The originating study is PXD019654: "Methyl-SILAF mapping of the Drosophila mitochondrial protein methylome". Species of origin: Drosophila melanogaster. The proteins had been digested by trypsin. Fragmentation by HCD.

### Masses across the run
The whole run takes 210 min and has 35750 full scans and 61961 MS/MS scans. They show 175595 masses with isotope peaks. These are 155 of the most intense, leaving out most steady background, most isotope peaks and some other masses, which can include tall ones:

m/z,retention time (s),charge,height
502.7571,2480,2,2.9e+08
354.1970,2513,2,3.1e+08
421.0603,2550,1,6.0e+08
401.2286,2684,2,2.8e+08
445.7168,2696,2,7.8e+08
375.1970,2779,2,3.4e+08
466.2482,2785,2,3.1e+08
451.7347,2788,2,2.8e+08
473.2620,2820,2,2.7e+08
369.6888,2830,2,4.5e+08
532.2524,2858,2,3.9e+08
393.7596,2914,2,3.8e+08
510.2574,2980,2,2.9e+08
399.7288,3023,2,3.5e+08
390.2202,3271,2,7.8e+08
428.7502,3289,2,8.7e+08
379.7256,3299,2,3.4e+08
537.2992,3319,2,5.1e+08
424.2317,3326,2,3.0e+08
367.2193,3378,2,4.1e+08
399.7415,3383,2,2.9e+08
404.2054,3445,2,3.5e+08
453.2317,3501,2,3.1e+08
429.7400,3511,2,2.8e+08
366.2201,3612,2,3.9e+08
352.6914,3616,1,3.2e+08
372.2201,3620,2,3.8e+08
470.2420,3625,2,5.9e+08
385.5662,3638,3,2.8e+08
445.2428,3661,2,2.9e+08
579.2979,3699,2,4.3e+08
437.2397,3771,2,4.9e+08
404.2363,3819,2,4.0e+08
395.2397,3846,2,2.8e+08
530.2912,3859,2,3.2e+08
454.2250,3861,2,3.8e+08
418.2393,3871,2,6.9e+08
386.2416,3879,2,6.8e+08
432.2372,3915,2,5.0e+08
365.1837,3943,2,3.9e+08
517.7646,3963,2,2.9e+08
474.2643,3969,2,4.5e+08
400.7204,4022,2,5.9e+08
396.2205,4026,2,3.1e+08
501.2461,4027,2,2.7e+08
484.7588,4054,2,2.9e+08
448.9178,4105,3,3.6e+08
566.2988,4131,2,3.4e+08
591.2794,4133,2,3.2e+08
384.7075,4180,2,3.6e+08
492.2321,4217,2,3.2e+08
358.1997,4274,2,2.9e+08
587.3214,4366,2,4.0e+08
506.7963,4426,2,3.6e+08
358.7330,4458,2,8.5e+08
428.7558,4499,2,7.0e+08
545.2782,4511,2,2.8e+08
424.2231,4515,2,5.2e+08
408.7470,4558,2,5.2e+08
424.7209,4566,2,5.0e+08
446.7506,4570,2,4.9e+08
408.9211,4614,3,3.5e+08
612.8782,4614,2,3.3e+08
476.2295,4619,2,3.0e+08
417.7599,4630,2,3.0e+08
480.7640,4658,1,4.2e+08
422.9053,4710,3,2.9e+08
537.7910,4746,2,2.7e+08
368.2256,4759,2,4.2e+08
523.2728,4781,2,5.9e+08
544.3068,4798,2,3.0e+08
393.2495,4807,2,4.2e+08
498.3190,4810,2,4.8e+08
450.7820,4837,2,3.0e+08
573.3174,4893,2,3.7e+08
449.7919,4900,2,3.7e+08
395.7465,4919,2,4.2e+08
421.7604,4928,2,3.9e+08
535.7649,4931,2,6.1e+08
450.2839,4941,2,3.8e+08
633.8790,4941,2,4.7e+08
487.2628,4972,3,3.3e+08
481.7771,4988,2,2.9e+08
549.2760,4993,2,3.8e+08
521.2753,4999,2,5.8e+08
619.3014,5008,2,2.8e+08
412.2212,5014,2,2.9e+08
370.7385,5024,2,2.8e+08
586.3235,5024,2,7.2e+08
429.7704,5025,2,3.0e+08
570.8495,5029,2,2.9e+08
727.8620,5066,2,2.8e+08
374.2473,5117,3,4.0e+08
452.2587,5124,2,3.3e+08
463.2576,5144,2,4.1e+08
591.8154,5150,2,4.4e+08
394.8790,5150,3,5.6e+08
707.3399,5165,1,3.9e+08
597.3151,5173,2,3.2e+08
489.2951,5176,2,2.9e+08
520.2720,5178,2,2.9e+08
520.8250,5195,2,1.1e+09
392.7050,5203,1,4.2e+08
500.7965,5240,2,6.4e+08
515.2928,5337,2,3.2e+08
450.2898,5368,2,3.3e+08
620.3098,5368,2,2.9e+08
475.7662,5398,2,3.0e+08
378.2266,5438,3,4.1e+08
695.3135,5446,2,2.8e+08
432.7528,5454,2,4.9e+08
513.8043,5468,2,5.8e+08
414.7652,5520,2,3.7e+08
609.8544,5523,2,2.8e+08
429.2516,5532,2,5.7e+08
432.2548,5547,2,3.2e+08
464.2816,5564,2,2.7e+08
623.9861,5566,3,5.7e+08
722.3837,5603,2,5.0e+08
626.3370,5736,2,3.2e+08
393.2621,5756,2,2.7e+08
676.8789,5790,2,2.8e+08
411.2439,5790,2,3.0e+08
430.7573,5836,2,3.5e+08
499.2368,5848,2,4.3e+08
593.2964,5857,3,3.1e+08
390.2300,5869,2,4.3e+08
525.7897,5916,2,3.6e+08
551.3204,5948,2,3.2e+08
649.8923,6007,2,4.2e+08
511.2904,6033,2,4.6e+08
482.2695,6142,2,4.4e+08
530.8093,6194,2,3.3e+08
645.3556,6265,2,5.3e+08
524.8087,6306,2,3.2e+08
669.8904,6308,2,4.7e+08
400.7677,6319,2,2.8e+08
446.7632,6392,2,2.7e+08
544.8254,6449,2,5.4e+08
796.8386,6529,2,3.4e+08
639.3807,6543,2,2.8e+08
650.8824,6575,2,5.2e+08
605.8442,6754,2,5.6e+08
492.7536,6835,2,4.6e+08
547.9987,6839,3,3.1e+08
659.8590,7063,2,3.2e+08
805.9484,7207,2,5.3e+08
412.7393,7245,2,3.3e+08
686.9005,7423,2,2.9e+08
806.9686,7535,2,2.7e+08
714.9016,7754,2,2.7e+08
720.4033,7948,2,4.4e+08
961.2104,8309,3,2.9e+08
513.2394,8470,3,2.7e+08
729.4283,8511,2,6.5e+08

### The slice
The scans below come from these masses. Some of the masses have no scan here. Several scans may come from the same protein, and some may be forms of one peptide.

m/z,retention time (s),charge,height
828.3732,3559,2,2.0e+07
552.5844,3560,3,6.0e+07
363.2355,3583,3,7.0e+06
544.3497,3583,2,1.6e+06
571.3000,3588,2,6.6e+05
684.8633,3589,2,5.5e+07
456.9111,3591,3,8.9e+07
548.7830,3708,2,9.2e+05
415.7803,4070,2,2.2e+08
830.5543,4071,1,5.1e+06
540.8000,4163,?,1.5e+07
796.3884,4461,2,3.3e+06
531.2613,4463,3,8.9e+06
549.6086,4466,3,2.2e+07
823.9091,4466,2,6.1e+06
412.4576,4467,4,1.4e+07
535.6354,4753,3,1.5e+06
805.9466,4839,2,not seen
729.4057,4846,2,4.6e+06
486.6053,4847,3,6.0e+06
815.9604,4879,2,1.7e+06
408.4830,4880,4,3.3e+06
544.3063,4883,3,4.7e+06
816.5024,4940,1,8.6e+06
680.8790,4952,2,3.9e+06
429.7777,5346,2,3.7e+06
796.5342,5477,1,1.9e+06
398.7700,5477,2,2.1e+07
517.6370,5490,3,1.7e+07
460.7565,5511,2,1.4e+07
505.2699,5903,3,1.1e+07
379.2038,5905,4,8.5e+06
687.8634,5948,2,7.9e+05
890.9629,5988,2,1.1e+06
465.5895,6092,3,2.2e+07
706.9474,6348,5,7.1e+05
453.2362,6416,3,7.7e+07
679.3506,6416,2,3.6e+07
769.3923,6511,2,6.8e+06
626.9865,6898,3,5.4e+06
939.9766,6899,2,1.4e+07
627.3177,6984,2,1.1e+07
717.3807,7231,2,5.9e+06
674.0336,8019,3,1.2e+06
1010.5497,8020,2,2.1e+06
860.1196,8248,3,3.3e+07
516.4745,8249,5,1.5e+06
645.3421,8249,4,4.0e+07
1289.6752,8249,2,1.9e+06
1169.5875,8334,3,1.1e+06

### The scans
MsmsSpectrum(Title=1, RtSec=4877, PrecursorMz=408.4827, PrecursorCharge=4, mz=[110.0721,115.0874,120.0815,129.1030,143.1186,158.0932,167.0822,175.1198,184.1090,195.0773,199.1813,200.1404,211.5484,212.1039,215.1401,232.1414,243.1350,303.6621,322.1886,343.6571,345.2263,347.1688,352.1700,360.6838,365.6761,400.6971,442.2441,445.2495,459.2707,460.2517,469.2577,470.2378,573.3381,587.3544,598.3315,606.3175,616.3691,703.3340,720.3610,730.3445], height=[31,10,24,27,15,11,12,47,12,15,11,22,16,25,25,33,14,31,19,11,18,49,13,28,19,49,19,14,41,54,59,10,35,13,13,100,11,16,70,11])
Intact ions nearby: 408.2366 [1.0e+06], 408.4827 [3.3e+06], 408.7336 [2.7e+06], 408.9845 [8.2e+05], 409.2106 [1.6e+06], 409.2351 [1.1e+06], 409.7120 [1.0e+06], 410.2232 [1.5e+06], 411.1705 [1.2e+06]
Peak assignments:
175.1198: y1+ +R
232.1414: y2+ +G
345.2263: y3+ +L
459.2707: y4+ +N
129.1030: b2++ +KK
158.0932: y1-NH3+
442.2441: y4-NH3+
598.3315: y6-NH3+
120.0815: immonium F
Sequence: KKENFNGVVGVNLGR - fairly high, 90%
Source protein: Dihydroorotate dehydrogenase (quinone), mitochondrial (Dhod, P32748)

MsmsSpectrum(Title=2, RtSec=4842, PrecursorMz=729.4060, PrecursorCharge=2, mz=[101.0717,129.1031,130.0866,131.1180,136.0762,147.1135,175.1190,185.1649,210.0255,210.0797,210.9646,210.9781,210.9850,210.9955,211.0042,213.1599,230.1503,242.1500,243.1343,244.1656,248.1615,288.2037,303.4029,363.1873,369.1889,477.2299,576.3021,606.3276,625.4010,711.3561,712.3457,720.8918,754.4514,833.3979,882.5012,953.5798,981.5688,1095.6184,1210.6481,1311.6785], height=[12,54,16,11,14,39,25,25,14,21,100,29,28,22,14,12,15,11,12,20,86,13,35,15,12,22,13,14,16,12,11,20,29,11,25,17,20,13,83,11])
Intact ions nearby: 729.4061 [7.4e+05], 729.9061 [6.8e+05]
Peak assignments:
147.1135: y1+ +K
248.1615: y2+ +T
363.1873: y3+ +D
477.2299: y4+ +N
576.3021: y5+ +V
833.3979: y7+ +EQ
625.4010: b5+
754.4514: b6+ +E
882.5012: b7+ +Q
981.5688: b8+ +V
1095.6184: b9+ +N
1210.6481: b10+ +D
1311.6785: b11+ +T
129.1031: y1-H2O+
130.0866: y1-NH3+
230.1503: y2-H2O+
953.5798: a8+
720.8918: precursor-NH3++
243.1343: internal EL
101.0717: immonium Q
Sequence: LRELLEQVNDTK - fairly high, 95%
Source protein: Dihydroorotate dehydrogenase (quinone), mitochondrial (Dhod, P32748)

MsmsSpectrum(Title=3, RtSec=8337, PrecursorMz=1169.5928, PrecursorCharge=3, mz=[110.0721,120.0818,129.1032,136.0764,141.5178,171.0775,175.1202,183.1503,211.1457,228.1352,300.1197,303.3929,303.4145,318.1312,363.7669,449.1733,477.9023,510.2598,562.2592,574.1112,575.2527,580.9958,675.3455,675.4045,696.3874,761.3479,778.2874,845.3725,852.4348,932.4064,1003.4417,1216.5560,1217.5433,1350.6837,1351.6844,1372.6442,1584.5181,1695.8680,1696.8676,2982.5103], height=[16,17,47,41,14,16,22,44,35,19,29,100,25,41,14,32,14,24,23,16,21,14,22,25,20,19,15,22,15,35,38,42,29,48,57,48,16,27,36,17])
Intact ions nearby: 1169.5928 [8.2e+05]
Peak assignments:
510.2598: y4+
845.3725: y7+ +GYD
932.4064: y8+ +S
1003.4417: y9+ +A
1216.5560: y12+ +GGV
1372.6442: y14+ +GV
1695.8680: y17+ +PII
318.1312: b3+ +STE
449.1733: b4+ +M
562.2592: b5+ +I
761.3479: b7+ +AQ
129.1032: y1-H2O+
171.0775: b2-H2O+
300.1197: b3-H2O+
183.1503: internal IP-CO
211.1457: internal IP
228.1352: internal GVA
136.0764: immonium Y
1696.8676: y17+ M+1
Sequence: STEMIAQMYQLTDGKIPIIGVGGVASGYDAYEK picked at isotope +1 - fairly high, 90%
Source protein: Dihydroorotate dehydrogenase (quinone), mitochondrial (Dhod, P32748)

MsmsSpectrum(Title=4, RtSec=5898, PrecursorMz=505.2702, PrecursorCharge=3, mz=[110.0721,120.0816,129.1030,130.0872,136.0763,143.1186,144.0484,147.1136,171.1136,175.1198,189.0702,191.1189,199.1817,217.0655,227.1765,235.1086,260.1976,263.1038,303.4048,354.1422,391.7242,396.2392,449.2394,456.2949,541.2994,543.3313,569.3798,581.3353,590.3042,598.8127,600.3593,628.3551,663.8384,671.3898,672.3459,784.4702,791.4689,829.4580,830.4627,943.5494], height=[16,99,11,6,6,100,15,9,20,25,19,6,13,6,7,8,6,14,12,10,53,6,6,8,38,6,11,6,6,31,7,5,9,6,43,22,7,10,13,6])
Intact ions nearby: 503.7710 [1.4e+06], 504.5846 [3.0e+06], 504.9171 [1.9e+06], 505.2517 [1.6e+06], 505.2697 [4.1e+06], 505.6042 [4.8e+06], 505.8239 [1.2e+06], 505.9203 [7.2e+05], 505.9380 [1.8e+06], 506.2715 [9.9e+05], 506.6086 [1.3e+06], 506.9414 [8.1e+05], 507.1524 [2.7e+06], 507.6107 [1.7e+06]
Peak assignments:
175.1198: y1+ +R
391.7242: y6++
449.2394: y7++ +D
541.2994: y9++ +AL
598.8127: y10++ +D
672.3459: y11++ +F
171.1136: b2+ +GL
628.3551: y5-NH3+
590.3042: y10-NH3++
663.8384: y11-NH3++
143.1186: a2+
235.1086: internal FD-CO
263.1038: internal FD
110.0721: immonium H
120.0816: immonium F
Sequence: GLFDALDHQSVRR - high, 99%
Source protein: Cytochrome c1, heme protein, mitochondrial (Cyt-c1, Q9VRL0)

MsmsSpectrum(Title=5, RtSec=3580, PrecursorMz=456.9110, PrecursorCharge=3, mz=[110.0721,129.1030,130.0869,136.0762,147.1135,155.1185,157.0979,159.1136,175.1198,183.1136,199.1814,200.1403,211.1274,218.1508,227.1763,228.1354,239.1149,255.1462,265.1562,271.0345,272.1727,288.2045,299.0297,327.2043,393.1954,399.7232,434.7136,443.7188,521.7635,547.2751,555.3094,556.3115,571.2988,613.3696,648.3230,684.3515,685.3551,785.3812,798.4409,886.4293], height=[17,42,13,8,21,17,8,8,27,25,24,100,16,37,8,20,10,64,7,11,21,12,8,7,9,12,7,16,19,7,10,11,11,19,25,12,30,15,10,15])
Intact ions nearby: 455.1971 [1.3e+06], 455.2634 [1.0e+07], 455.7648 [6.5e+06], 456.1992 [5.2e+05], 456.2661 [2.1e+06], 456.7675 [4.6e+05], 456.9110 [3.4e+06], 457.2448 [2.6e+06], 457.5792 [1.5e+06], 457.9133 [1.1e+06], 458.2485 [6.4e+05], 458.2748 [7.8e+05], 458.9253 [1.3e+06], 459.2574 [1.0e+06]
Peak assignments:
147.1135: y1+ +K
218.1508: y2+ +A
547.2751: y5+ +EAE
648.3230: y6+ +T
785.3812: y7+ +H
393.1954: y7++
886.4293: y8+ +T
443.7188: y8++
521.7635: y10++ +GV
571.2988: y11++ +V
228.1354: b2+ +NL
327.2043: b3+ +V
129.1030: y1-H2O+
130.0869: y1-NH3+
434.7136: y8-H2O++
200.1403: a2+
157.0979: internal VG
239.1149: internal TH
110.0721: immonium H
Sequence: NLVGVTHTEAEAK - high, 99%
Source protein: Cytochrome c1, heme protein, mitochondrial (Cyt-c1, Q9VRL0)

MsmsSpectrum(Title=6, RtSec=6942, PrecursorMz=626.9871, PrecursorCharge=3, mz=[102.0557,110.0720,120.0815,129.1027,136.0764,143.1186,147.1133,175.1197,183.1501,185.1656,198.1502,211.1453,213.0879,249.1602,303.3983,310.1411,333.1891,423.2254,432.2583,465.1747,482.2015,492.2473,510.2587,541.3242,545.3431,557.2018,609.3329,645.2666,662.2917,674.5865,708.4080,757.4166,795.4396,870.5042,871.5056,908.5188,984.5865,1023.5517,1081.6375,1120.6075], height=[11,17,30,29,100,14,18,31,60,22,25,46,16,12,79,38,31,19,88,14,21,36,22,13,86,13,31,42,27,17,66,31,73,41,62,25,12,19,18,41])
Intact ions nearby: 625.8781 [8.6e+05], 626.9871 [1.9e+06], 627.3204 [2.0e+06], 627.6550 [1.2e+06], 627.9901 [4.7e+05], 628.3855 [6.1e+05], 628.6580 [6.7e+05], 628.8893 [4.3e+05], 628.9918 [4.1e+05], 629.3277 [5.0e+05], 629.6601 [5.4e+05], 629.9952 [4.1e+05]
Peak assignments:
175.1197: y1+ +R
333.1891: y3+ +SA
432.2583: y4+ +V
545.3431: y5+ +I
708.4080: y6+ +Y
795.4396: y7+ +S
908.5188: y8+ +L
1023.5517: y9+ +D
1120.6075: y10+ +P
609.3329: y11++ +P
662.2917: b7+
482.2015: b6-NH3+
645.2666: b7-NH3+
213.0879: internal PD
310.1411: internal PPD
423.2254: internal PPDL
510.2587: internal PPDLS
136.0764: immonium Y
Sequence: AANNGAYPPDLSYIVSAR - high, 99%
Source protein: Cytochrome c1, heme protein, mitochondrial (Cyt-c1, Q9VRL0)

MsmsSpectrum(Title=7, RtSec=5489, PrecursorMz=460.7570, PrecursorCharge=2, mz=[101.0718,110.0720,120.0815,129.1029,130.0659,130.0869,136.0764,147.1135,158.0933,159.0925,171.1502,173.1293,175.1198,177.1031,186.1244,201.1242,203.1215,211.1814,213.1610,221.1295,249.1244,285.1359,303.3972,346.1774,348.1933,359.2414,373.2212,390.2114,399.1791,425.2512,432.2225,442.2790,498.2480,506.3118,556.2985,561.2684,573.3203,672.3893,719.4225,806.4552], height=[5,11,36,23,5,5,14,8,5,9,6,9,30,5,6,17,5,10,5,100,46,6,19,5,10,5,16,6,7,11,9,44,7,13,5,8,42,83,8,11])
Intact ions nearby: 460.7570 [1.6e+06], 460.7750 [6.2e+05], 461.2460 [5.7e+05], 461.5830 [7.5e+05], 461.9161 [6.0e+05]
Peak assignments:
175.1198: y1+ +R
442.2790: y4+ +PAV
573.3203: y5+ +M
672.3893: y6+ +V
249.1244: b2+ +TF
348.1933: b3+ +V
158.0933: y1-NH3+
425.2512: y4-NH3+
556.2985: y5-NH3+
221.1295: a2+
120.0815: immonium F
Sequence: TFVMPAVR - high, 98%
Source protein: Dihydroorotate dehydrogenase (quinone), mitochondrial (Dhod, P32748)
Probable second peptide in the scan: FHNVPLLEGAER, charge 3, m/z 461.25; its peaks: b2+ 285.1359, b3+ 399.1791, y4+ 432.2225, b4+ 498.2480, y5+ 561.2684

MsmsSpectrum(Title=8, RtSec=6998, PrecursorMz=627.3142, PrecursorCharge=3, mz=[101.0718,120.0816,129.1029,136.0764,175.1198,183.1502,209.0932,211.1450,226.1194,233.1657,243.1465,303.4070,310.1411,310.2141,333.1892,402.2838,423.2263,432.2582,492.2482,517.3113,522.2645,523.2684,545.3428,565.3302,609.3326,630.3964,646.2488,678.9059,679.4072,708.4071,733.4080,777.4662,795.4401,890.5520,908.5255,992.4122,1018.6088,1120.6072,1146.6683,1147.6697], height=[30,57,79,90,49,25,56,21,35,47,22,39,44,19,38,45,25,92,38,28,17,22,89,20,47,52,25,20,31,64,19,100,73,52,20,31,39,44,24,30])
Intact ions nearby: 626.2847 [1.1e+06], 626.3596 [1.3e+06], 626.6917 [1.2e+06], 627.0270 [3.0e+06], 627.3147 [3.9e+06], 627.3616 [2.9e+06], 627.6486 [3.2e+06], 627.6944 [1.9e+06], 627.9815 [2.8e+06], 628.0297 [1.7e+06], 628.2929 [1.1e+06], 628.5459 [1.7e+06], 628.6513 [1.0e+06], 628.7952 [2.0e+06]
Against scan 6, the neutral mass is about 0.98 Da heavier. Recurring here: scan 6's y3+, y4+, y5+, y6+, y7+, y8+, y10+ and y11++.
Peak assignments:
175.1198: y1+ +R
333.1892: y3+ +SA
432.2582: y4+ +V
545.3428: y5+ +I
708.4071: y6+ +Y
795.4401: y7+ +S
908.5255: y8+ +L
1120.6072: y10+ +PD
609.3326: y11++ +P
646.2488: b7-NH3+
310.1411: internal PPD
423.2263: internal PPDL
136.0764: immonium Y
Sequence: AANN[Deamidated]GAYPPDLSYIVSAR - medium, 75%; AAN[Deamidated]NGAYPPDLSYIVSAR - very low, 15%
Source protein: Cytochrome c1, heme protein, mitochondrial (Cyt-c1, Q9VRL0)

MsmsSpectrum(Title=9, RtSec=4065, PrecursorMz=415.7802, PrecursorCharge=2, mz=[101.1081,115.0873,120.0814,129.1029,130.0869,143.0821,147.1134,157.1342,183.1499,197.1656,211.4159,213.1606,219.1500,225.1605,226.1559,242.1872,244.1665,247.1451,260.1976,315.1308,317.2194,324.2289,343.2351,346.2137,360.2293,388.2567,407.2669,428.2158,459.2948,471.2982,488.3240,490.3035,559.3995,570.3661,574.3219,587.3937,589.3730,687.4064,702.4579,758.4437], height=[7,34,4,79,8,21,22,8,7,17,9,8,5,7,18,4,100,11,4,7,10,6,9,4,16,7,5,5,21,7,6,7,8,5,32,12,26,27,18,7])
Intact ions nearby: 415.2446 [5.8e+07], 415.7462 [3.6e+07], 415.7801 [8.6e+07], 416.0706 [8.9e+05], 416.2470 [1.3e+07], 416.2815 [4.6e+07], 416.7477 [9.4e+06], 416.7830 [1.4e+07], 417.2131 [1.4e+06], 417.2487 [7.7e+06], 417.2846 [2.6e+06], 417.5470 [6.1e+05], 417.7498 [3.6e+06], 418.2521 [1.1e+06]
Peak assignments:
147.1134: y1+ +K
244.1665: y2+ +P
343.2351: y3+ +V
490.3035: y4+ +F
589.3730: y5+ +V
702.4579: y6+ +I
242.1872: b2+ +KI
488.3240: b4+ +VF
587.3937: b5+ +V
129.1029: y1-H2O+
130.0869: y1-NH3+
226.1559: y2-H2O+
225.1605: b2-NH3+
324.2289: b3-NH3+
471.2982: b4-NH3+
570.3661: b5-NH3+
101.1081: a1+
559.3995: a5+
407.2669: precursor-NH3++
213.1606: internal IV
219.1500: internal VF-CO
247.1451: internal VF
346.2137: internal VFV
360.2293: internal IVF
120.0814: immonium F
Sequence: KIVFVPK - high, 99%
Source protein: Cytochrome c1, heme protein, mitochondrial (Cyt-c1, Q9VRL0)
Probable second peptide in the scan: AALDAAGLK, charge 2, m/z 415.24; its peaks: b2+ 143.0821, y2+ 260.1976, y3+ 317.2194, y4+ 388.2567, y5+ 459.2948, y6+ 574.3219, y7+ 687.4064, y8+ 758.4437

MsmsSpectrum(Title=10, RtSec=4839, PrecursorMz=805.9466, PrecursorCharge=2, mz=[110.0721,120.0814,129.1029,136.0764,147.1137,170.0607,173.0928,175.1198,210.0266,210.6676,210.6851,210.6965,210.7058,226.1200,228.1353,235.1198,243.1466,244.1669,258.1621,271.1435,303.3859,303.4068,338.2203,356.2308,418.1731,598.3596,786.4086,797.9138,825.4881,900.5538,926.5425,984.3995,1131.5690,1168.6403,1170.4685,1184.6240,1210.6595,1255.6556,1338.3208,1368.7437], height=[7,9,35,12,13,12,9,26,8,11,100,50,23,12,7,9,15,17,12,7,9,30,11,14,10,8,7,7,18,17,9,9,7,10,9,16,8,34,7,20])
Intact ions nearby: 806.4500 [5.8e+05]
Peak assignments:
147.1137: y1+ +K
598.3596: y6+
825.4881: y9+ +GGL
926.5425: y10+ +T
1184.6240: y12+ +EE
1255.6556: y13+ +A
1368.7437: y14+ +L
243.1466: b2+ +NK
356.2308: b3+ +L
786.4086: b7+
129.1029: y1-H2O+
226.1200: b2-NH3+
338.2203: b3-H2O+
228.1353: internal GGL
Sequence: NKLAEETGGLSGPPLK - fairly high, 90%
Source protein: Dihydroorotate dehydrogenase (quinone), mitochondrial (Dhod, P32748)

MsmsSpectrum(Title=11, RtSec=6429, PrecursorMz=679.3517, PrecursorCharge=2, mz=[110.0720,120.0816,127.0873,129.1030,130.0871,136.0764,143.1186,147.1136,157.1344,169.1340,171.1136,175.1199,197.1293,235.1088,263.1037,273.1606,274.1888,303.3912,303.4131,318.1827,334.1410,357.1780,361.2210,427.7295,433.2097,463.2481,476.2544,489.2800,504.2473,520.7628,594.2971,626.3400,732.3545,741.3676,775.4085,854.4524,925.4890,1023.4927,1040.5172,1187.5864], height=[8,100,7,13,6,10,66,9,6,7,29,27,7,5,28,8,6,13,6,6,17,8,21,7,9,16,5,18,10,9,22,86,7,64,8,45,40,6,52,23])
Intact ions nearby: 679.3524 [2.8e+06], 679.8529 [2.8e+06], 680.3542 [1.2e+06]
Against scan 4, this peptide measures about 156.10 Da lighter. The peaks in common include that scan's b2+ and y1+. Shifted by that mass, divided by the ion's charge: that scan's y9++ to 463.2481 (y8++ here), y10++ to 520.7628 (y9++ here), y11++ to 594.2971 (y10++ here).
Peak assignments:
175.1199: y1+ +R
274.1888: y2+ +V
361.2210: y3+ +S
489.2800: y4+ +Q
626.3400: y5+ +H
741.3676: y6+ +D
854.4524: y7+ +L
427.7295: y7++
925.4890: y8+ +A
463.2481: y8++
1040.5172: y9+ +D
520.7628: y9++
1187.5864: y10+ +F
594.2971: y10++
171.1136: b2+ +GL
318.1827: b3+ +F
433.2097: b4+ +D
504.2473: b5+ +A
732.3545: b7+ +LD
1023.4927: y9-NH3+
143.1186: a2+
476.2544: a5+
235.1088: internal FD-CO
263.1037: internal FD
334.1410: internal FDA
110.0720: immonium H
120.0816: immonium F
Sequence: GLFDALDHQSVR - high, 99%
Source protein: Cytochrome c1, heme protein, mitochondrial (Cyt-c1, Q9VRL0)

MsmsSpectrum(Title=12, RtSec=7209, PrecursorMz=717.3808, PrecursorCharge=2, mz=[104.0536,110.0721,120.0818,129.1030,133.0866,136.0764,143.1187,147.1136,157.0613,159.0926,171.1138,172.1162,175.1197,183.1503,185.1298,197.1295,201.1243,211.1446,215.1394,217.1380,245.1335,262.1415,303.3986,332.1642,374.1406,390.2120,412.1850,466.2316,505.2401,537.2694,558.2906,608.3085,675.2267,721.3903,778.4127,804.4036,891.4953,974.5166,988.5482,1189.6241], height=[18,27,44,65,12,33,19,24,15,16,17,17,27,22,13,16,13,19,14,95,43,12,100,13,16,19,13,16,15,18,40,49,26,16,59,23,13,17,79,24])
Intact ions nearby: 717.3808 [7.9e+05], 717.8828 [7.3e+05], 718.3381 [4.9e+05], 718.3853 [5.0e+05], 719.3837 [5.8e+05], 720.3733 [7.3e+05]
Peak assignments:
147.1136: y1+ +K
262.1415: y2+ +D
466.2316: y4+ +GF
537.2694: y5+ +A
608.3085: y6+ +A
721.3903: y7+ +I
778.4127: y8+ +G
891.4953: y9+ +I
988.5482: y10+ +P
1189.6241: y12+ +SN
245.1335: b2+ +ML
332.1642: b3+ +S
129.1030: y1-H2O+
217.1380: a2+
143.1187: internal IG-CO
171.1138: internal IG
183.1503: internal PI-CO
185.1298: internal IA
201.1243: internal LS
211.1446: internal PI
104.0536: immonium M
120.0818: immonium F
Sequence: MLSNPIGIAAGFDK - high, 99%
Source protein: Dihydroorotate dehydrogenase (quinone), mitochondrial (Dhod, P32748)

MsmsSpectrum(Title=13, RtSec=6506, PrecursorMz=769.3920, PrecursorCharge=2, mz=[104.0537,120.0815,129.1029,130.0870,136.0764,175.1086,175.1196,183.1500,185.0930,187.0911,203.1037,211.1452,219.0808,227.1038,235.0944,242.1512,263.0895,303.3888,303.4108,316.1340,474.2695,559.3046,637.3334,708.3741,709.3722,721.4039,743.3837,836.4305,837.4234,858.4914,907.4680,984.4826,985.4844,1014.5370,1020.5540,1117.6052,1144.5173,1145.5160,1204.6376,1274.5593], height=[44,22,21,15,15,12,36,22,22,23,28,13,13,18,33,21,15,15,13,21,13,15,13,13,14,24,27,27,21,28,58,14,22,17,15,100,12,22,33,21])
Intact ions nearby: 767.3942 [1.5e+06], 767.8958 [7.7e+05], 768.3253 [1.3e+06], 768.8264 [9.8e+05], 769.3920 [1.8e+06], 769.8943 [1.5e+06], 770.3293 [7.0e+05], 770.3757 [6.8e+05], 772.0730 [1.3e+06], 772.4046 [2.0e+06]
Peak assignments:
175.1196: y1+ +R
721.4039: y6+
836.4305: y7+ +D
907.4680: y8+ +A
1020.5540: y9+ +I
1117.6052: y10+ +P
559.3046: y10++
1204.6376: y11+ +S
203.1037: b2+ +TT
185.0930: b2-H2O+
316.1340: b3-H2O+
175.1086: a2+
183.1500: internal PI-CO
211.1452: internal PI
219.0808: internal MS
104.0537: immonium M
136.0764: immonium Y
Sequence: TTMSPIADYVQGVR - high, 99%
Source protein: Dihydroorotate dehydrogenase (quinone), mitochondrial (Dhod, P32748)
Probable second peptide in the scan: MMEC[Carbamidomethyl]FEAYGLER, charge 2, m/z 768.32; its peaks: b2+ 263.0895, y4+ 474.2695, y5+ 637.3334, y6+ 708.3741, y8+ 984.4826, y9+ 1144.5173

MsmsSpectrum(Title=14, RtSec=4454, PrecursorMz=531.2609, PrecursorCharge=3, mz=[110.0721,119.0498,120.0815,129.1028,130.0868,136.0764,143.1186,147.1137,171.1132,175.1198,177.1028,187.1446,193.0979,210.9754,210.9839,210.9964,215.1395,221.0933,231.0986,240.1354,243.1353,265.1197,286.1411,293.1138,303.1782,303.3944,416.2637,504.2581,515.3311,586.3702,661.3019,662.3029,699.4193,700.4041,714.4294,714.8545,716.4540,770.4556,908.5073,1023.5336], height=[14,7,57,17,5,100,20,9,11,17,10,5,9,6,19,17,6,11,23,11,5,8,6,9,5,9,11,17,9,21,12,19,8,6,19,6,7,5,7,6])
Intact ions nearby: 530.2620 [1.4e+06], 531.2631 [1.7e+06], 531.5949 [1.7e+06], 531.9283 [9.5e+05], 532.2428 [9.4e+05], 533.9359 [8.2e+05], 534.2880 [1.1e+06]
Peak assignments:
175.1198: y1+ +R
303.1782: y2+ +Q
416.2637: y3+ +L
515.3311: y4+ +V
586.3702: y5+ +A
714.4294: y6+ +Q
908.5073: y8+ +GH
1023.5336: y9+ +D
714.8545: y13++
221.0933: b2+ +YG
193.0979: a2+
143.1186: internal AV-CO
171.1132: internal AV
110.0721: immonium H
120.0815: immonium F
136.0764: immonium Y
Sequence: YGFNSDGHQAVLQR - high, 99%
Source protein: Dihydroorotate dehydrogenase (quinone), mitochondrial (Dhod, P32748)

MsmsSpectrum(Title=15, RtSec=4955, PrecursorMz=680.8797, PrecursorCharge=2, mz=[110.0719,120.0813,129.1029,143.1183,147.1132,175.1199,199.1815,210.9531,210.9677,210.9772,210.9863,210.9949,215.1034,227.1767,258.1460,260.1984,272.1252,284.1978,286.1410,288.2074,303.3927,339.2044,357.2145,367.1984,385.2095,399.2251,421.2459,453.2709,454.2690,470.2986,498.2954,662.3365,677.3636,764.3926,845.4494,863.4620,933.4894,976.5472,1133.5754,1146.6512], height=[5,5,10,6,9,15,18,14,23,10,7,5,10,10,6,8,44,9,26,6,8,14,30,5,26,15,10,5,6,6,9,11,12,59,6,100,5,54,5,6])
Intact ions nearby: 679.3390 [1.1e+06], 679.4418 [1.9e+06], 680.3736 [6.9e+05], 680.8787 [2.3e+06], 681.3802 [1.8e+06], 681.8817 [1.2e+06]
Peak assignments:
175.1199: y1+ +R
677.3636: y6+
764.3926: y7+ +S
863.4620: y8+ +V
976.5472: y9+ +I
1146.6512: y11+ +GL
215.1034: b2+ +VD
272.1252: b3+ +G
385.2095: b4+ +L
498.2954: b5+ +I
845.4494: y8-H2O+
367.1984: b4-H2O+
357.2145: a4+
470.2986: a5+
199.1815: internal LI-CO
227.1767: internal LI
284.1978: internal GLI
286.1410: internal DGL
399.2251: internal DGLI
Sequence: VDGLIVSNTTVSR - high, 99%
Source protein: Dihydroorotate dehydrogenase (quinone), mitochondrial (Dhod, P32748)

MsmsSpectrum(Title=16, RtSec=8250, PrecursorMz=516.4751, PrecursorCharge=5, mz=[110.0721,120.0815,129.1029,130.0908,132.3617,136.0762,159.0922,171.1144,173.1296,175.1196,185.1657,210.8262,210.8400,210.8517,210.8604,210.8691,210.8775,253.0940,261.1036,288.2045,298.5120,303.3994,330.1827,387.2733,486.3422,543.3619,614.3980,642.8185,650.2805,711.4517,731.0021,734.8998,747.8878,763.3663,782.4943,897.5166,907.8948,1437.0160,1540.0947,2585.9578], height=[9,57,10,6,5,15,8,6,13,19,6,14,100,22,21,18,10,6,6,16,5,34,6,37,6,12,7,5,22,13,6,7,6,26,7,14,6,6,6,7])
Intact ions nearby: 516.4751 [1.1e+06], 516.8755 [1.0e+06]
Peak assignments:
175.1196: y1+ +R
288.2045: y2+ +L
387.2733: y3+ +V
486.3422: y4+ +V
543.3619: y5+ +G
614.3980: y6+ +A
711.4517: y7+ +P
782.4943: y8+ +A
897.5166: y9+ +D
734.8998: y14++
650.2805: b6+
763.3663: b7+ +I
253.0940: internal HD
110.0721: immonium H
120.0815: immonium F
136.0762: immonium Y
Sequence: KGGEDYIFSLLTGYHDAPAGVVLR - high, 99%
Source protein: Cytochrome c1, heme protein, mitochondrial (Cyt-c1, Q9VRL0)

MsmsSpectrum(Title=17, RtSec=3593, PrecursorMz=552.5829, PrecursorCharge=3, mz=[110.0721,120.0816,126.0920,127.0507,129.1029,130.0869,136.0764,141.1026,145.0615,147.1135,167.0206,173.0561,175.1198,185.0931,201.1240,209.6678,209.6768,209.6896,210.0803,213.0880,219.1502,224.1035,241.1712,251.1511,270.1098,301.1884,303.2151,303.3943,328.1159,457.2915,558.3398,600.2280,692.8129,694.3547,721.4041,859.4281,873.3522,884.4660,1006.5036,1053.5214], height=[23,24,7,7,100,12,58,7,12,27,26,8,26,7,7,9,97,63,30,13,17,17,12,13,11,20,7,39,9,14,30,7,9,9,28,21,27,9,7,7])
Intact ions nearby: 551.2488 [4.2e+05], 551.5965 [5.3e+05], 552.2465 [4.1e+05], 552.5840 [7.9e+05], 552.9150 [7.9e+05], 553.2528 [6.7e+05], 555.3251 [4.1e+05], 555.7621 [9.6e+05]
Peak assignments:
147.1135: y1+ +K
301.1884: y3+ +PG
457.2915: y4+ +R
558.3398: y5+ +T
721.4041: y6+ +Y
884.4660: y7+ +Y
173.0561: b2+ +DG
270.1098: b3+ +P
129.1029: y1-H2O+
130.0869: y1-NH3+
145.0615: a2+
328.1159: internal PDD
600.2280: internal PDDTGN
136.0764: immonium Y
Sequence: DGPDDTGNYYTRPGK - high, 99%
Source protein: Cytochrome c1, heme protein, mitochondrial (Cyt-c1, Q9VRL0)

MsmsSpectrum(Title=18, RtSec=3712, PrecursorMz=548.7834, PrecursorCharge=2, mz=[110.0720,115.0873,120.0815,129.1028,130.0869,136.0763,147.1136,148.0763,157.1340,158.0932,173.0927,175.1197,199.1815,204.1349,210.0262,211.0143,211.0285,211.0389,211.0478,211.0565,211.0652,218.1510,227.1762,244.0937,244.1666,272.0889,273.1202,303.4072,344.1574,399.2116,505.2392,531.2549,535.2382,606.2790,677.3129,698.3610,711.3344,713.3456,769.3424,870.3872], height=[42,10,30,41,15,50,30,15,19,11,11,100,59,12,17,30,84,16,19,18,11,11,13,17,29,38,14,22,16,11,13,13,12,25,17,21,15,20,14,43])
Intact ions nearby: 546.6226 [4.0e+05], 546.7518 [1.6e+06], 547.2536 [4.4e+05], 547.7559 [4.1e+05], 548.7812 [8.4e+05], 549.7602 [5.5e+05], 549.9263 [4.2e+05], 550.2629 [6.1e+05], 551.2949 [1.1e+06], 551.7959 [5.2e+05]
Peak assignments:
147.1136: y1+ +K
204.1349: y2+ +G
535.2382: y5+ +SDE
606.2790: y6+ +A
769.3424: y7+ +Y
870.3872: y8+ +T
227.1762: b2+ +LI
129.1028: y1-H2O+
130.0869: y1-NH3+
199.1815: a2+
136.0763: immonium Y
Sequence: LITYASDEGK - high, 99%
Source protein: GH07444p (Dmel\CG1309, Q9VZF1)

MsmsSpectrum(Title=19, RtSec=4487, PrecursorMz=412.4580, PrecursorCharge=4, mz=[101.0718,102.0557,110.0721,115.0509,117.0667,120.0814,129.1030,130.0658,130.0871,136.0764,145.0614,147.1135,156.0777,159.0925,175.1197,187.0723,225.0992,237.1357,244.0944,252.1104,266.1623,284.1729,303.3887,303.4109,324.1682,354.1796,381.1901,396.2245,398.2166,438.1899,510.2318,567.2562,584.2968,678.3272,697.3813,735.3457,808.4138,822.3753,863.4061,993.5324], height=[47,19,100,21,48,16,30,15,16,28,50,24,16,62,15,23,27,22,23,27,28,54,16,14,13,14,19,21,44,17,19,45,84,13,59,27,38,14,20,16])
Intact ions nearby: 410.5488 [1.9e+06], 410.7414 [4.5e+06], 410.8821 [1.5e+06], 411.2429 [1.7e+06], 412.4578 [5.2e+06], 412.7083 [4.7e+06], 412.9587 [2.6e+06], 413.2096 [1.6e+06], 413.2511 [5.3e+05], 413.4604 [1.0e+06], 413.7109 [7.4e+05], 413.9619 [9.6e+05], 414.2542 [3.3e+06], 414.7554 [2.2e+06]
Peak assignments:
147.1135: y1+ +K
284.1729: y2+ +H
398.2166: y3+ +N
584.2968: y4+ +W
697.3813: y5+ +L
993.5324: y8+ +PAQ
145.0614: b2+ +SG
567.2562: b6+
822.3753: b9+ +SPA
129.1030: y1-H2O+
130.0871: y1-NH3+
266.1623: y2-H2O+
381.1901: y3-NH3+
808.4138: y6-NH3+
117.0667: a2+
115.0509: internal GG
187.0723: internal GE
225.0992: internal HS
237.1357: internal VH
244.0944: internal GGE
252.1104: internal NH
324.1682: internal VHS
438.1899: internal WNH
101.0718: immonium Q
102.0557: immonium E
110.0721: immonium H
159.0925: immonium W
Sequence: SGGEVHSPAQLWNHK - high, 99%
Source protein: Cytochrome c1, heme protein, mitochondrial (Cyt-c1, Q9VRL0)

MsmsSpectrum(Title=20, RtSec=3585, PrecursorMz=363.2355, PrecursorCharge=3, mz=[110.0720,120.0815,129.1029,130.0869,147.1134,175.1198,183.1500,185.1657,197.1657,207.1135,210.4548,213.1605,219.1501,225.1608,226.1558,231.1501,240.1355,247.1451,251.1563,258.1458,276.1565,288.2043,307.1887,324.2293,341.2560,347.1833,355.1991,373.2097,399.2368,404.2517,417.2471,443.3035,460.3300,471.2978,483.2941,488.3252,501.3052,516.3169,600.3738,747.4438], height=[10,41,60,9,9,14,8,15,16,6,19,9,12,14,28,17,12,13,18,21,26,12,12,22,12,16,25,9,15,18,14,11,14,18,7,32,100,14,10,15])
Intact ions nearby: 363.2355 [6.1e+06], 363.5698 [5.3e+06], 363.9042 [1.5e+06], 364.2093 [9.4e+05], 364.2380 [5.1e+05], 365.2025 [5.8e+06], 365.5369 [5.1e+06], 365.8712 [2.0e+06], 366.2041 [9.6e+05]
Compared with scan 9, this peptide measures about 257.14 Da heavier. Shared peaks include that scan's b4+ and y1+. Moved by the same mass: that scan's y2+ to 501.3052 (y4+ here), y3+ to 600.3738 (y5+ here), y4+ to 747.4438 (y6+ here).
Peak assignments:
147.1134: y1+ +K
276.1565: y2+ +E
404.2517: y3+ +K
501.3052: y4+ +P
251.1563: y4++
600.3738: y5+ +V
747.4438: y6+ +F
341.2560: b3+ +KIV
488.3252: b4+ +F
471.2978: b8++
129.1029: y1-H2O+
130.0869: y1-NH3+
258.1458: y2-H2O+
483.2941: y4-H2O+
225.1608: b2-NH3+
324.2293: b3-NH3+
460.3300: a4+
185.1657: internal IV-CO
213.1605: internal IV
219.1501: internal VF-CO
226.1558: internal PK
247.1451: internal VF
355.1991: internal PKE
120.0815: immonium F
Sequence: KIVFVPKEK - high, 99%
Source protein: Cytochrome c1, heme protein, mitochondrial (Cyt-c1, Q9VRL0)

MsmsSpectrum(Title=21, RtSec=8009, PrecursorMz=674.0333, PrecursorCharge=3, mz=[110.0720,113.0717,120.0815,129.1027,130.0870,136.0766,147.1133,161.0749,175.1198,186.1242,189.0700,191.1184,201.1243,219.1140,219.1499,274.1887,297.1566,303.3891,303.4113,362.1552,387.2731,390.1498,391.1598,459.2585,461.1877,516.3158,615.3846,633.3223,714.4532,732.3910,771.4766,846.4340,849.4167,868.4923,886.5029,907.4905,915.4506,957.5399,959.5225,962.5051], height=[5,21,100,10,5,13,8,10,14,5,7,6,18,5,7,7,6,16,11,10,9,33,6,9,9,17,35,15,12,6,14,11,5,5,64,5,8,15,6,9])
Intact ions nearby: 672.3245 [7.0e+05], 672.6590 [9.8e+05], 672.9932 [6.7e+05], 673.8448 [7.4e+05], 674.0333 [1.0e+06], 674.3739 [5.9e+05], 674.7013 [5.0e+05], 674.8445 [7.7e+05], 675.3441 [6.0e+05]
Peak assignments:
147.1133: y1+ +K
459.2585: y4+ +PNT
633.3223: y6+ +SS
732.3910: y7+ +V
846.4340: y8+ +N
959.5225: y9+ +I
849.4167: b8+
962.5051: b9+ +L
129.1027: y1-H2O+
130.0870: y1-NH3+
219.1499: a2+
120.0815: immonium F
136.0766: immonium Y
Sequence: VFGPVADYLVINVSSPNTK - fairly high, 90%
Source protein: Dihydroorotate dehydrogenase (quinone), mitochondrial (Dhod, P32748)

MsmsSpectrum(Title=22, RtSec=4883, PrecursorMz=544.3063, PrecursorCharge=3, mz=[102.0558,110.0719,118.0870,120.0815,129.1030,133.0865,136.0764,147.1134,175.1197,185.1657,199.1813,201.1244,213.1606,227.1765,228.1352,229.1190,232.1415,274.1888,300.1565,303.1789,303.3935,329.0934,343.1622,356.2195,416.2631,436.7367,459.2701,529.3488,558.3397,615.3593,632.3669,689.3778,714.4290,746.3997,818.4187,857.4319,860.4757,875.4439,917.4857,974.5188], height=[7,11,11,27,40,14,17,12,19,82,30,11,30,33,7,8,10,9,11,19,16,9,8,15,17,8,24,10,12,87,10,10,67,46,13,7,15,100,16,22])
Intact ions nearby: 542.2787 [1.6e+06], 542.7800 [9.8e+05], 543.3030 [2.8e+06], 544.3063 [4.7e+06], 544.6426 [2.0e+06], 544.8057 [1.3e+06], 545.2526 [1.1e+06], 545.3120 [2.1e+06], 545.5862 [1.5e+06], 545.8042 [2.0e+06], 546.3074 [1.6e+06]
Same neutral mass as scan 1, at another charge and at about the same time. Shared peaks include scan 1's b2++, y1+, y2+ and y4+.
Peak assignments:
175.1197: y1+ +R
232.1415: y2+ +G
459.2701: y4+ +NL
558.3397: y5+ +V
615.3593: y6+ +G
714.4290: y7+ +V
129.1030: b2++ +KK
818.4187: b7+
917.4857: b8+ +V
102.0558: immonium E
120.0815: immonium F
Sequence: KKENFNGVVGVNLGR - high, 99%
Source protein: Dihydroorotate dehydrogenase (quinone), mitochondrial (Dhod, P32748)

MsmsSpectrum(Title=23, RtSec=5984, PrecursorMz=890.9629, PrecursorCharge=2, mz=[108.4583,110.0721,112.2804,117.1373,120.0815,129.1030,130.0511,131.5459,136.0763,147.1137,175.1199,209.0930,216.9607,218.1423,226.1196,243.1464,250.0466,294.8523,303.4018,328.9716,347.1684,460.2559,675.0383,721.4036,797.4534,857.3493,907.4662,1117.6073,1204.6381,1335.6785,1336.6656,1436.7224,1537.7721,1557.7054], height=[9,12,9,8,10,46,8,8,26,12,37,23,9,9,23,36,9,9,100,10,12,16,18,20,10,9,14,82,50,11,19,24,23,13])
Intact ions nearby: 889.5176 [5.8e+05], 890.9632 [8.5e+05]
Peak assignments:
175.1199: y1+ +R
721.4036: y6+
907.4662: y8+ +AD
1117.6073: y10+ +PI
1204.6381: y11+ +S
1335.6785: y12+ +M
1436.7224: y13+ +T
1537.7721: y14+ +T
243.1464: b2+ +NK
226.1196: b2-NH3+
136.0763: immonium Y
Sequence: NKTTMSPIADYVQGVR picked at isotope +1 - high, 99%
Source protein: Dihydroorotate dehydrogenase (quinone), mitochondrial (Dhod, P32748)

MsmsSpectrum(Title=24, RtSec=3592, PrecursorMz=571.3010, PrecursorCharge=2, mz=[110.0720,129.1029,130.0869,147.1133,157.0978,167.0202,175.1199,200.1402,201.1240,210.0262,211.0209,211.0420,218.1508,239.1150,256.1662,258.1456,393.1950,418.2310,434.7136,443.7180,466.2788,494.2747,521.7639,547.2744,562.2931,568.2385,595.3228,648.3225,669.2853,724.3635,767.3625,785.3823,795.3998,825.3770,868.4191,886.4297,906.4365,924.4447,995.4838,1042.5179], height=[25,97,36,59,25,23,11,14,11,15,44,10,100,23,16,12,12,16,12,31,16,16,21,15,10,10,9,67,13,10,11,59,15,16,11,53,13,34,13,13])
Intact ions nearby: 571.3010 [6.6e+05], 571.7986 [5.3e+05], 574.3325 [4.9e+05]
Compared with scan 5, this peptide measures about 227.12 Da lighter. Recurring here: scan 5's y2+, y5+, y6+, y7+, y7++, y8+, y8++ and y10++.
Peak assignments:
147.1133: y1+ +K
218.1508: y2+ +A
418.2310: y4+ +AE
547.2744: y5+ +E
648.3225: y6+ +T
785.3823: y7+ +H
393.1950: y7++
886.4297: y8+ +T
443.7180: y8++
1042.5179: y10+ +GV
521.7639: y10++
157.0978: b2+ +VG
256.1662: b3+ +V
494.2747: b5+ +TH
595.3228: b6+ +T
724.3635: b7+ +E
795.3998: b8+ +A
924.4447: b9+ +E
995.4838: b10+ +A
130.0869: y1-NH3+
200.1402: y2-H2O+
201.1240: y2-NH3+
868.4191: y8-H2O+
434.7136: y8-H2O++
906.4365: b9-H2O+
129.1029: a2+
466.2788: a5+
562.2931: precursor-H2O++
239.1150: internal TH
258.1456: internal GVT
110.0720: immonium H
Sequence: VGVTHTEAEAK - high, 99%
Source protein: Cytochrome c1, heme protein, mitochondrial (Cyt-c1, Q9VRL0)

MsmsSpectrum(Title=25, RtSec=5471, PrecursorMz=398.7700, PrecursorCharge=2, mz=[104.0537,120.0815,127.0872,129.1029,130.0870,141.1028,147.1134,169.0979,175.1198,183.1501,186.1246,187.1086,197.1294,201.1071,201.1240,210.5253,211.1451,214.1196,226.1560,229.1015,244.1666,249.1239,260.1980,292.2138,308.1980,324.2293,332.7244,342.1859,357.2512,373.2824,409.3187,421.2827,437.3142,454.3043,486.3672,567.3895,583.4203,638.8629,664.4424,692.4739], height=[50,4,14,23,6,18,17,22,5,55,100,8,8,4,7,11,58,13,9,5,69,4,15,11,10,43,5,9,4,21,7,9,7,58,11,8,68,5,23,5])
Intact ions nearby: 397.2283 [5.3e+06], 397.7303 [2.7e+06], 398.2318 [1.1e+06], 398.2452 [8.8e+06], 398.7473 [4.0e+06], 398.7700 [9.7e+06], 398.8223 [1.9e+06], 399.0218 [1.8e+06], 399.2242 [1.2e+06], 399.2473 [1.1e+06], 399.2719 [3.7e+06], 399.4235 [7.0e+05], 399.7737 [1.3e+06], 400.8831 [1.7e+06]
Peak assignments:
147.1134: y1+ +K
260.1980: y2+ +L
373.2824: y3+ +L
486.3672: y4+ +I
583.4203: y5+ +P
292.2138: y5++
214.1196: b2+ +NV
129.1029: y1-H2O+
130.0870: y1-NH3+
186.1246: a2+
324.2293: internal PIL
437.3142: internal PILL
Sequence: NVPILLK - high, 98%
Source protein: Dihydroorotate dehydrogenase (quinone), mitochondrial (Dhod, P32748)
Probable second peptide in the scan: MPIPLPK, charge 2, m/z 398.25; its peaks: b2+ 229.1015, y2+ 244.1666, b3+ 342.1859, y3+ 357.2512, y4+ 454.3043, y5+ 567.3895, y6+ 664.4424

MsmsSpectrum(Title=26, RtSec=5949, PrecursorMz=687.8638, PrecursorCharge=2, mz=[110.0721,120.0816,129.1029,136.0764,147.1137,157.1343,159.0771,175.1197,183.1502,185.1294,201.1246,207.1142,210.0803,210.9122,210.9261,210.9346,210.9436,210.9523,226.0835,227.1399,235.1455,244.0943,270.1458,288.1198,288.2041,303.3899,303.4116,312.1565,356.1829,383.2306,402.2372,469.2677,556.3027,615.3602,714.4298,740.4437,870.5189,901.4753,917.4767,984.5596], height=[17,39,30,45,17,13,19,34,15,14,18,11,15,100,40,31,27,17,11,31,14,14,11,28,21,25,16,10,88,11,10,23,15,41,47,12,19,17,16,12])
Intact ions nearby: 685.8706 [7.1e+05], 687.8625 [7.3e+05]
Compared with scan 22, this peptide measures about 256.18 Da lighter. Shared peaks include that scan's y1+, y6+ and y7+.
Peak assignments:
175.1197: y1+ +R
615.3602: y6+
714.4298: y7+ +V
870.5189: y9+ +GV
984.5596: y10+ +N
244.0943: b2+ +EN
226.0835: b2-H2O+
120.0816: immonium F
Sequence: ENFNGVVGVNLGR - high, 99%
Source protein: Dihydroorotate dehydrogenase (quinone), mitochondrial (Dhod, P32748)

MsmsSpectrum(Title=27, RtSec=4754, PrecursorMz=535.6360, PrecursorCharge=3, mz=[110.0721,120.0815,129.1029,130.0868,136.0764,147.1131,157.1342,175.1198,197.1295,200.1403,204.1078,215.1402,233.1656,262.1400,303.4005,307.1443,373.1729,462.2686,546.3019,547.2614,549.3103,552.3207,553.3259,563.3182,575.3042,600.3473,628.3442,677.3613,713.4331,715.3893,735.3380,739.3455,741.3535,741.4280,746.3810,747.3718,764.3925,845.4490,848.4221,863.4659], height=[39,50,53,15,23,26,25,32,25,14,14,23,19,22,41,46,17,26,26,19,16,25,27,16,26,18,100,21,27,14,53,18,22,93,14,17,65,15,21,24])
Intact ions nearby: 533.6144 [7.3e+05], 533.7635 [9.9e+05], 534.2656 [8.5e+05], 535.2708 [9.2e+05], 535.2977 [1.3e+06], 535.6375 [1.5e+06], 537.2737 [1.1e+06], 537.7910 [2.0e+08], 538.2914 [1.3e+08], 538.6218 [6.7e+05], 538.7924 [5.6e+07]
Peak assignments:
175.1198: y1+ +R
462.2686: y4+ +TVS
563.3182: y5+ +T
677.3613: y6+ +N
764.3925: y7+ +S
863.4659: y8+ +V
628.3442: b6+
741.4280: b7+ +I
715.3893: b14++
746.3810: y7-H2O+
747.3718: y7-NH3+
845.4490: y8-H2O+
600.3473: a6+
713.4331: a7+
Sequence: SRVDGLIVSNTTVSR picked at isotope +1 - high, 99%
Source protein: Dihydroorotate dehydrogenase (quinone), mitochondrial (Dhod, P32748)

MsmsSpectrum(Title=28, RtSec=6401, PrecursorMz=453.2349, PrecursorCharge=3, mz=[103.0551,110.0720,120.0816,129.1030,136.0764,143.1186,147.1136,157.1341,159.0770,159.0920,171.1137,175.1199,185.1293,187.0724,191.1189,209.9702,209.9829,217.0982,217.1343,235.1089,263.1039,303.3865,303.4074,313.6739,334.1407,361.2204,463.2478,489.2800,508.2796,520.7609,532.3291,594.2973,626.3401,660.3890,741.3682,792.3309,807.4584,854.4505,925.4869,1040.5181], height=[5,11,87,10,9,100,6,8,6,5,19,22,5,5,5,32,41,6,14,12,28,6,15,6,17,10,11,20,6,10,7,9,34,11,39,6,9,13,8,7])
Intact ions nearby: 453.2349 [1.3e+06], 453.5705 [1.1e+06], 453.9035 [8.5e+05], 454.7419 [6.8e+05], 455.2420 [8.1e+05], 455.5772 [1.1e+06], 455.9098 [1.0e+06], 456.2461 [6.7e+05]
Same neutral mass as scan 11, at another charge and at about the same time. The peaks in common include that scan's y5+, y6+, y7+, y8+, y8++, y9+, y9++ and y10++.
Peak assignments:
175.1199: y1+ +R
361.2204: y3+ +SV
489.2800: y4+ +Q
626.3401: y5+ +H
313.6739: y5++
741.3682: y6+ +D
854.4505: y7+ +L
925.4869: y8+ +A
463.2478: y8++
1040.5181: y9+ +D
520.7609: y9++
594.2973: y10++ +F
171.1137: b2+ +GL
143.1186: a2+
157.1341: internal AL-CO
159.0770: internal DA-CO
185.1293: internal AL
187.0724: internal DA
235.1089: internal FD-CO
263.1039: internal FD
334.1407: internal FDA
110.0720: immonium H
120.0816: immonium F
Sequence: GLFDALDHQSVR - high, 99%
Source protein: Cytochrome c1, heme protein, mitochondrial (Cyt-c1, Q9VRL0)

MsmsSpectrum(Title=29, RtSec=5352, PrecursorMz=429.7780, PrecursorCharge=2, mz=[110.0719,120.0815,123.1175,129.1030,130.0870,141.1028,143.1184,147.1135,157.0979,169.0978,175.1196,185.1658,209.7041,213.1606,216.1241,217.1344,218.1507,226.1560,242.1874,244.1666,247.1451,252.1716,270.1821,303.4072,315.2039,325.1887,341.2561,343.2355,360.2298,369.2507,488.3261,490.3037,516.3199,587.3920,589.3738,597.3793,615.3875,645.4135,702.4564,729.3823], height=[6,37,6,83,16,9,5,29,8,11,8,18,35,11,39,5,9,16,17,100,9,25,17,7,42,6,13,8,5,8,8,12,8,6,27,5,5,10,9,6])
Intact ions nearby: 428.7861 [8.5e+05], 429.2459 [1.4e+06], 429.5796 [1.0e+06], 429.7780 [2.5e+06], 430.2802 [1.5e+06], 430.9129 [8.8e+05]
Against scan 9, the neutral mass is about 28.00 Da heavier. Recurring here: that scan's y1+, y2+, y3+, y4+, y5+ and y6+. Shifted by that mass: scan 9's b2+ to 270.1821, b4+ to 516.3199, b5+ to 615.3875.
Peak assignments:
147.1135: y1+ +K
244.1666: y2+ +P
343.2355: y3+ +V
490.3037: y4+ +F
589.3738: y5+ +V
702.4564: y6+ +I
157.0979: b1+ +[Formyl]-K
270.1821: b2+ +I
369.2507: b3+ +V
516.3199: b4+ +F
615.3875: b5+ +V
130.0870: y1-NH3+
226.1560: y2-H2O+
252.1716: b2-H2O+
597.3793: b5-H2O+
129.1030: a1+
242.1874: a2+
341.2561: a3+
488.3261: a4+
587.3920: a5+
185.1658: internal IV-CO
213.1606: internal IV
247.1451: internal VF
360.2298: internal IVF
120.0815: immonium F
Sequence: [Formyl]-KIVFVPK - fairly high, 90%
Source protein: Cytochrome c1, heme protein, mitochondrial (Cyt-c1, Q9VRL0)

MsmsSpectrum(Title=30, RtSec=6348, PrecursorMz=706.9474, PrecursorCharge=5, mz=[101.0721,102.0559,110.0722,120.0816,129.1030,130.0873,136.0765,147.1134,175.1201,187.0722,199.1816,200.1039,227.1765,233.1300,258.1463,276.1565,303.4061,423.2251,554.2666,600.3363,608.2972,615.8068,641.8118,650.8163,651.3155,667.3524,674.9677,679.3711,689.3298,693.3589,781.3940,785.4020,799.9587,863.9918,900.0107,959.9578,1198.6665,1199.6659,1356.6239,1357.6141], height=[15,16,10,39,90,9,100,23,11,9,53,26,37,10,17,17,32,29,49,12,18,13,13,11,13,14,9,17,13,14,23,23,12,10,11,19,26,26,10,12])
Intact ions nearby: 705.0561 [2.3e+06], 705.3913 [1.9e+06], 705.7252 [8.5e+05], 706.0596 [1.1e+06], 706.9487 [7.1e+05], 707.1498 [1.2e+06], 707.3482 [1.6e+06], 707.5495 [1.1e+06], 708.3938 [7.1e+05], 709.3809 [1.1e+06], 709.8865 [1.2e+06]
Peak assignments: no ion series assigned
Sequence: no confident match

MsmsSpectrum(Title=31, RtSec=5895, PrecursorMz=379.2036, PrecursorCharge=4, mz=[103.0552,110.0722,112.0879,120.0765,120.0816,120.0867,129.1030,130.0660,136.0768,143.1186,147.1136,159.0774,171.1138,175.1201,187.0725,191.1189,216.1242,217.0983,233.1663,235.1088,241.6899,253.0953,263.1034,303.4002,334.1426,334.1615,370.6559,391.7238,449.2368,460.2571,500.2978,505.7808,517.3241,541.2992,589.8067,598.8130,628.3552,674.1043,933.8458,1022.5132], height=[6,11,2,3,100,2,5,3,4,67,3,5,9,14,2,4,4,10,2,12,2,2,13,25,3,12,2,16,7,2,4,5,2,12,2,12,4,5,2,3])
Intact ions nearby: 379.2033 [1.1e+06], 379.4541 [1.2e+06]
The same neutral mass as scan 4, at another charge and at about the same time. The peaks in common include that scan's b2+, y1+, y6++, y7++, y9++ and y10++.
Peak assignments:
175.1201: y1+ +R
517.3241: y4+ +SVR
391.7238: y6++ +HQ
449.2368: y7++ +D
505.7808: y8++ +L
541.2992: y9++ +A
598.8130: y10++ +D
171.1138: b2+ +GL
500.2978: y4-NH3+
628.3552: y5-NH3+
589.8067: y10-H2O++
143.1186: a2+
159.0774: internal DA-CO
187.0725: internal DA
235.1088: internal FD-CO
253.0953: internal DH
263.1034: internal FD
334.1426: internal FDA
110.0722: immonium H
112.0879: immonium R-NH3
120.0816: immonium F
Sequence: GLFDALDHQSVRR - high, 99%
Source protein: Cytochrome c1, heme protein, mitochondrial (Cyt-c1, Q9VRL0)

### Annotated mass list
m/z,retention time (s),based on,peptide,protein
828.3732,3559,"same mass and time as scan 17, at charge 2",DGPDDTGNYYTRPGK,Cyt-c1
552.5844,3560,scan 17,DGPDDTGNYYTRPGK,Cyt-c1
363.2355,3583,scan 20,KIVFVPKEK,Cyt-c1
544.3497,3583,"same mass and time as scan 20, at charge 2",KIVFVPKEK,Cyt-c1
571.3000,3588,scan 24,VGVTHTEAEAK,Cyt-c1
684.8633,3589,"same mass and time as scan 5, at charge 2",NLVGVTHTEAEAK,Cyt-c1
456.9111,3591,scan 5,NLVGVTHTEAEAK,Cyt-c1
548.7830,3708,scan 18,LITYASDEGK,GH07444p (Q9VZF1)
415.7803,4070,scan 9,KIVFVPK,Cyt-c1
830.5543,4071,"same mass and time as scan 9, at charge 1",KIVFVPK,Cyt-c1
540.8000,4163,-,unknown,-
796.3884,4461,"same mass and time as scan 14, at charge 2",YGFNSDGHQAVLQR,Dhod
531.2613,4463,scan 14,YGFNSDGHQAVLQR,Dhod
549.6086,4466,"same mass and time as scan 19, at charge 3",SGGEVHSPAQLWNHK,Cyt-c1
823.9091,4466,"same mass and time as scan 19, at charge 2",SGGEVHSPAQLWNHK,Cyt-c1
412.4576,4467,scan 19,SGGEVHSPAQLWNHK,Cyt-c1
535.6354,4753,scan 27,SRVDGLIVSNTTVSR picked at isotope +1,Dhod
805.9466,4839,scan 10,NKLAEETGGLSGPPLK,Dhod
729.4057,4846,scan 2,LRELLEQVNDTK,Dhod
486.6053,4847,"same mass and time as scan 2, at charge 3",LRELLEQVNDTK,Dhod
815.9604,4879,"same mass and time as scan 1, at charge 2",KKENFNGVVGVNLGR,Dhod
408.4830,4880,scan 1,KKENFNGVVGVNLGR,Dhod
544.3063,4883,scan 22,KKENFNGVVGVNLGR,Dhod
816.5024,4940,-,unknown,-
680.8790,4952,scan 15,VDGLIVSNTTVSR,Dhod
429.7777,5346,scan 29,[Formyl]-KIVFVPK,Cyt-c1
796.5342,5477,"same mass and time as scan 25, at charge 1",NVPILLK,Dhod
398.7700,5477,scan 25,NVPILLK,Dhod
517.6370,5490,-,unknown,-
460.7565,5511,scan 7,TFVMPAVR,Dhod
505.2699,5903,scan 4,GLFDALDHQSVRR,Cyt-c1
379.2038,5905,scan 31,GLFDALDHQSVRR,Cyt-c1
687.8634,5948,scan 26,ENFNGVVGVNLGR,Dhod
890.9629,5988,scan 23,NKTTMSPIADYVQGVR picked at isotope +1,Dhod
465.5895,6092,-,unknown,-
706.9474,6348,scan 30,unknown,-
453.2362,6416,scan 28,GLFDALDHQSVR,Cyt-c1
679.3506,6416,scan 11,GLFDALDHQSVR,Cyt-c1
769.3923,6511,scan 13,TTMSPIADYVQGVR,Dhod
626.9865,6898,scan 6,AANNGAYPPDLSYIVSAR,Cyt-c1
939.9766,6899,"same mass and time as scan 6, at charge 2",AANNGAYPPDLSYIVSAR,Cyt-c1
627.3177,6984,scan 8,AANN[Deamidated]GAYPPDLSYIVSAR (site uncertain),Cyt-c1
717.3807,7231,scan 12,MLSNPIGIAAGFDK,Dhod
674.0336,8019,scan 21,VFGPVADYLVINVSSPNTK,Dhod
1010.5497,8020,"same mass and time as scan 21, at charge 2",VFGPVADYLVINVSSPNTK,Dhod
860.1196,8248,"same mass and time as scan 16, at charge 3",KGGEDYIFSLLTGYHDAPAGVVLR,Cyt-c1
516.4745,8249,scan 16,KGGEDYIFSLLTGYHDAPAGVVLR,Cyt-c1
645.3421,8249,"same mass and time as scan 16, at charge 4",KGGEDYIFSLLTGYHDAPAGVVLR,Cyt-c1
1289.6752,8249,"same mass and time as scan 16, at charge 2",KGGEDYIFSLLTGYHDAPAGVVLR,Cyt-c1
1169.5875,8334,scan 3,STEMIAQMYQLTDGKIPIIGVGGVASGYDAYEK picked at isotope +1,Dhod

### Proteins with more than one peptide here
- Scans 1, 2, 3, 7, 10, 12, 13, 14, 15, 21, 22, 23, 25, 26 and 27: 14 peptides of Dihydroorotate dehydrogenase (quinone), mitochondrial (Dhod, P32748). These scans cover residues 48-55, 94-107, 154-167, 173-222, 233-244, 252-258, 280-294, 300-315 and 318-350 of its 405 residues.
- Scans 4, 5, 6, 8, 9, 11, 16, 17, 19, 20, 24, 28, 29 and 31: 10 peptides of Cytochrome c1, heme protein, mitochondrial (Cyt-c1, Q9VRL0). These scans cover residues 66-93, 115-127, 137-151, 168-209 and 299-307 of its 307 residues.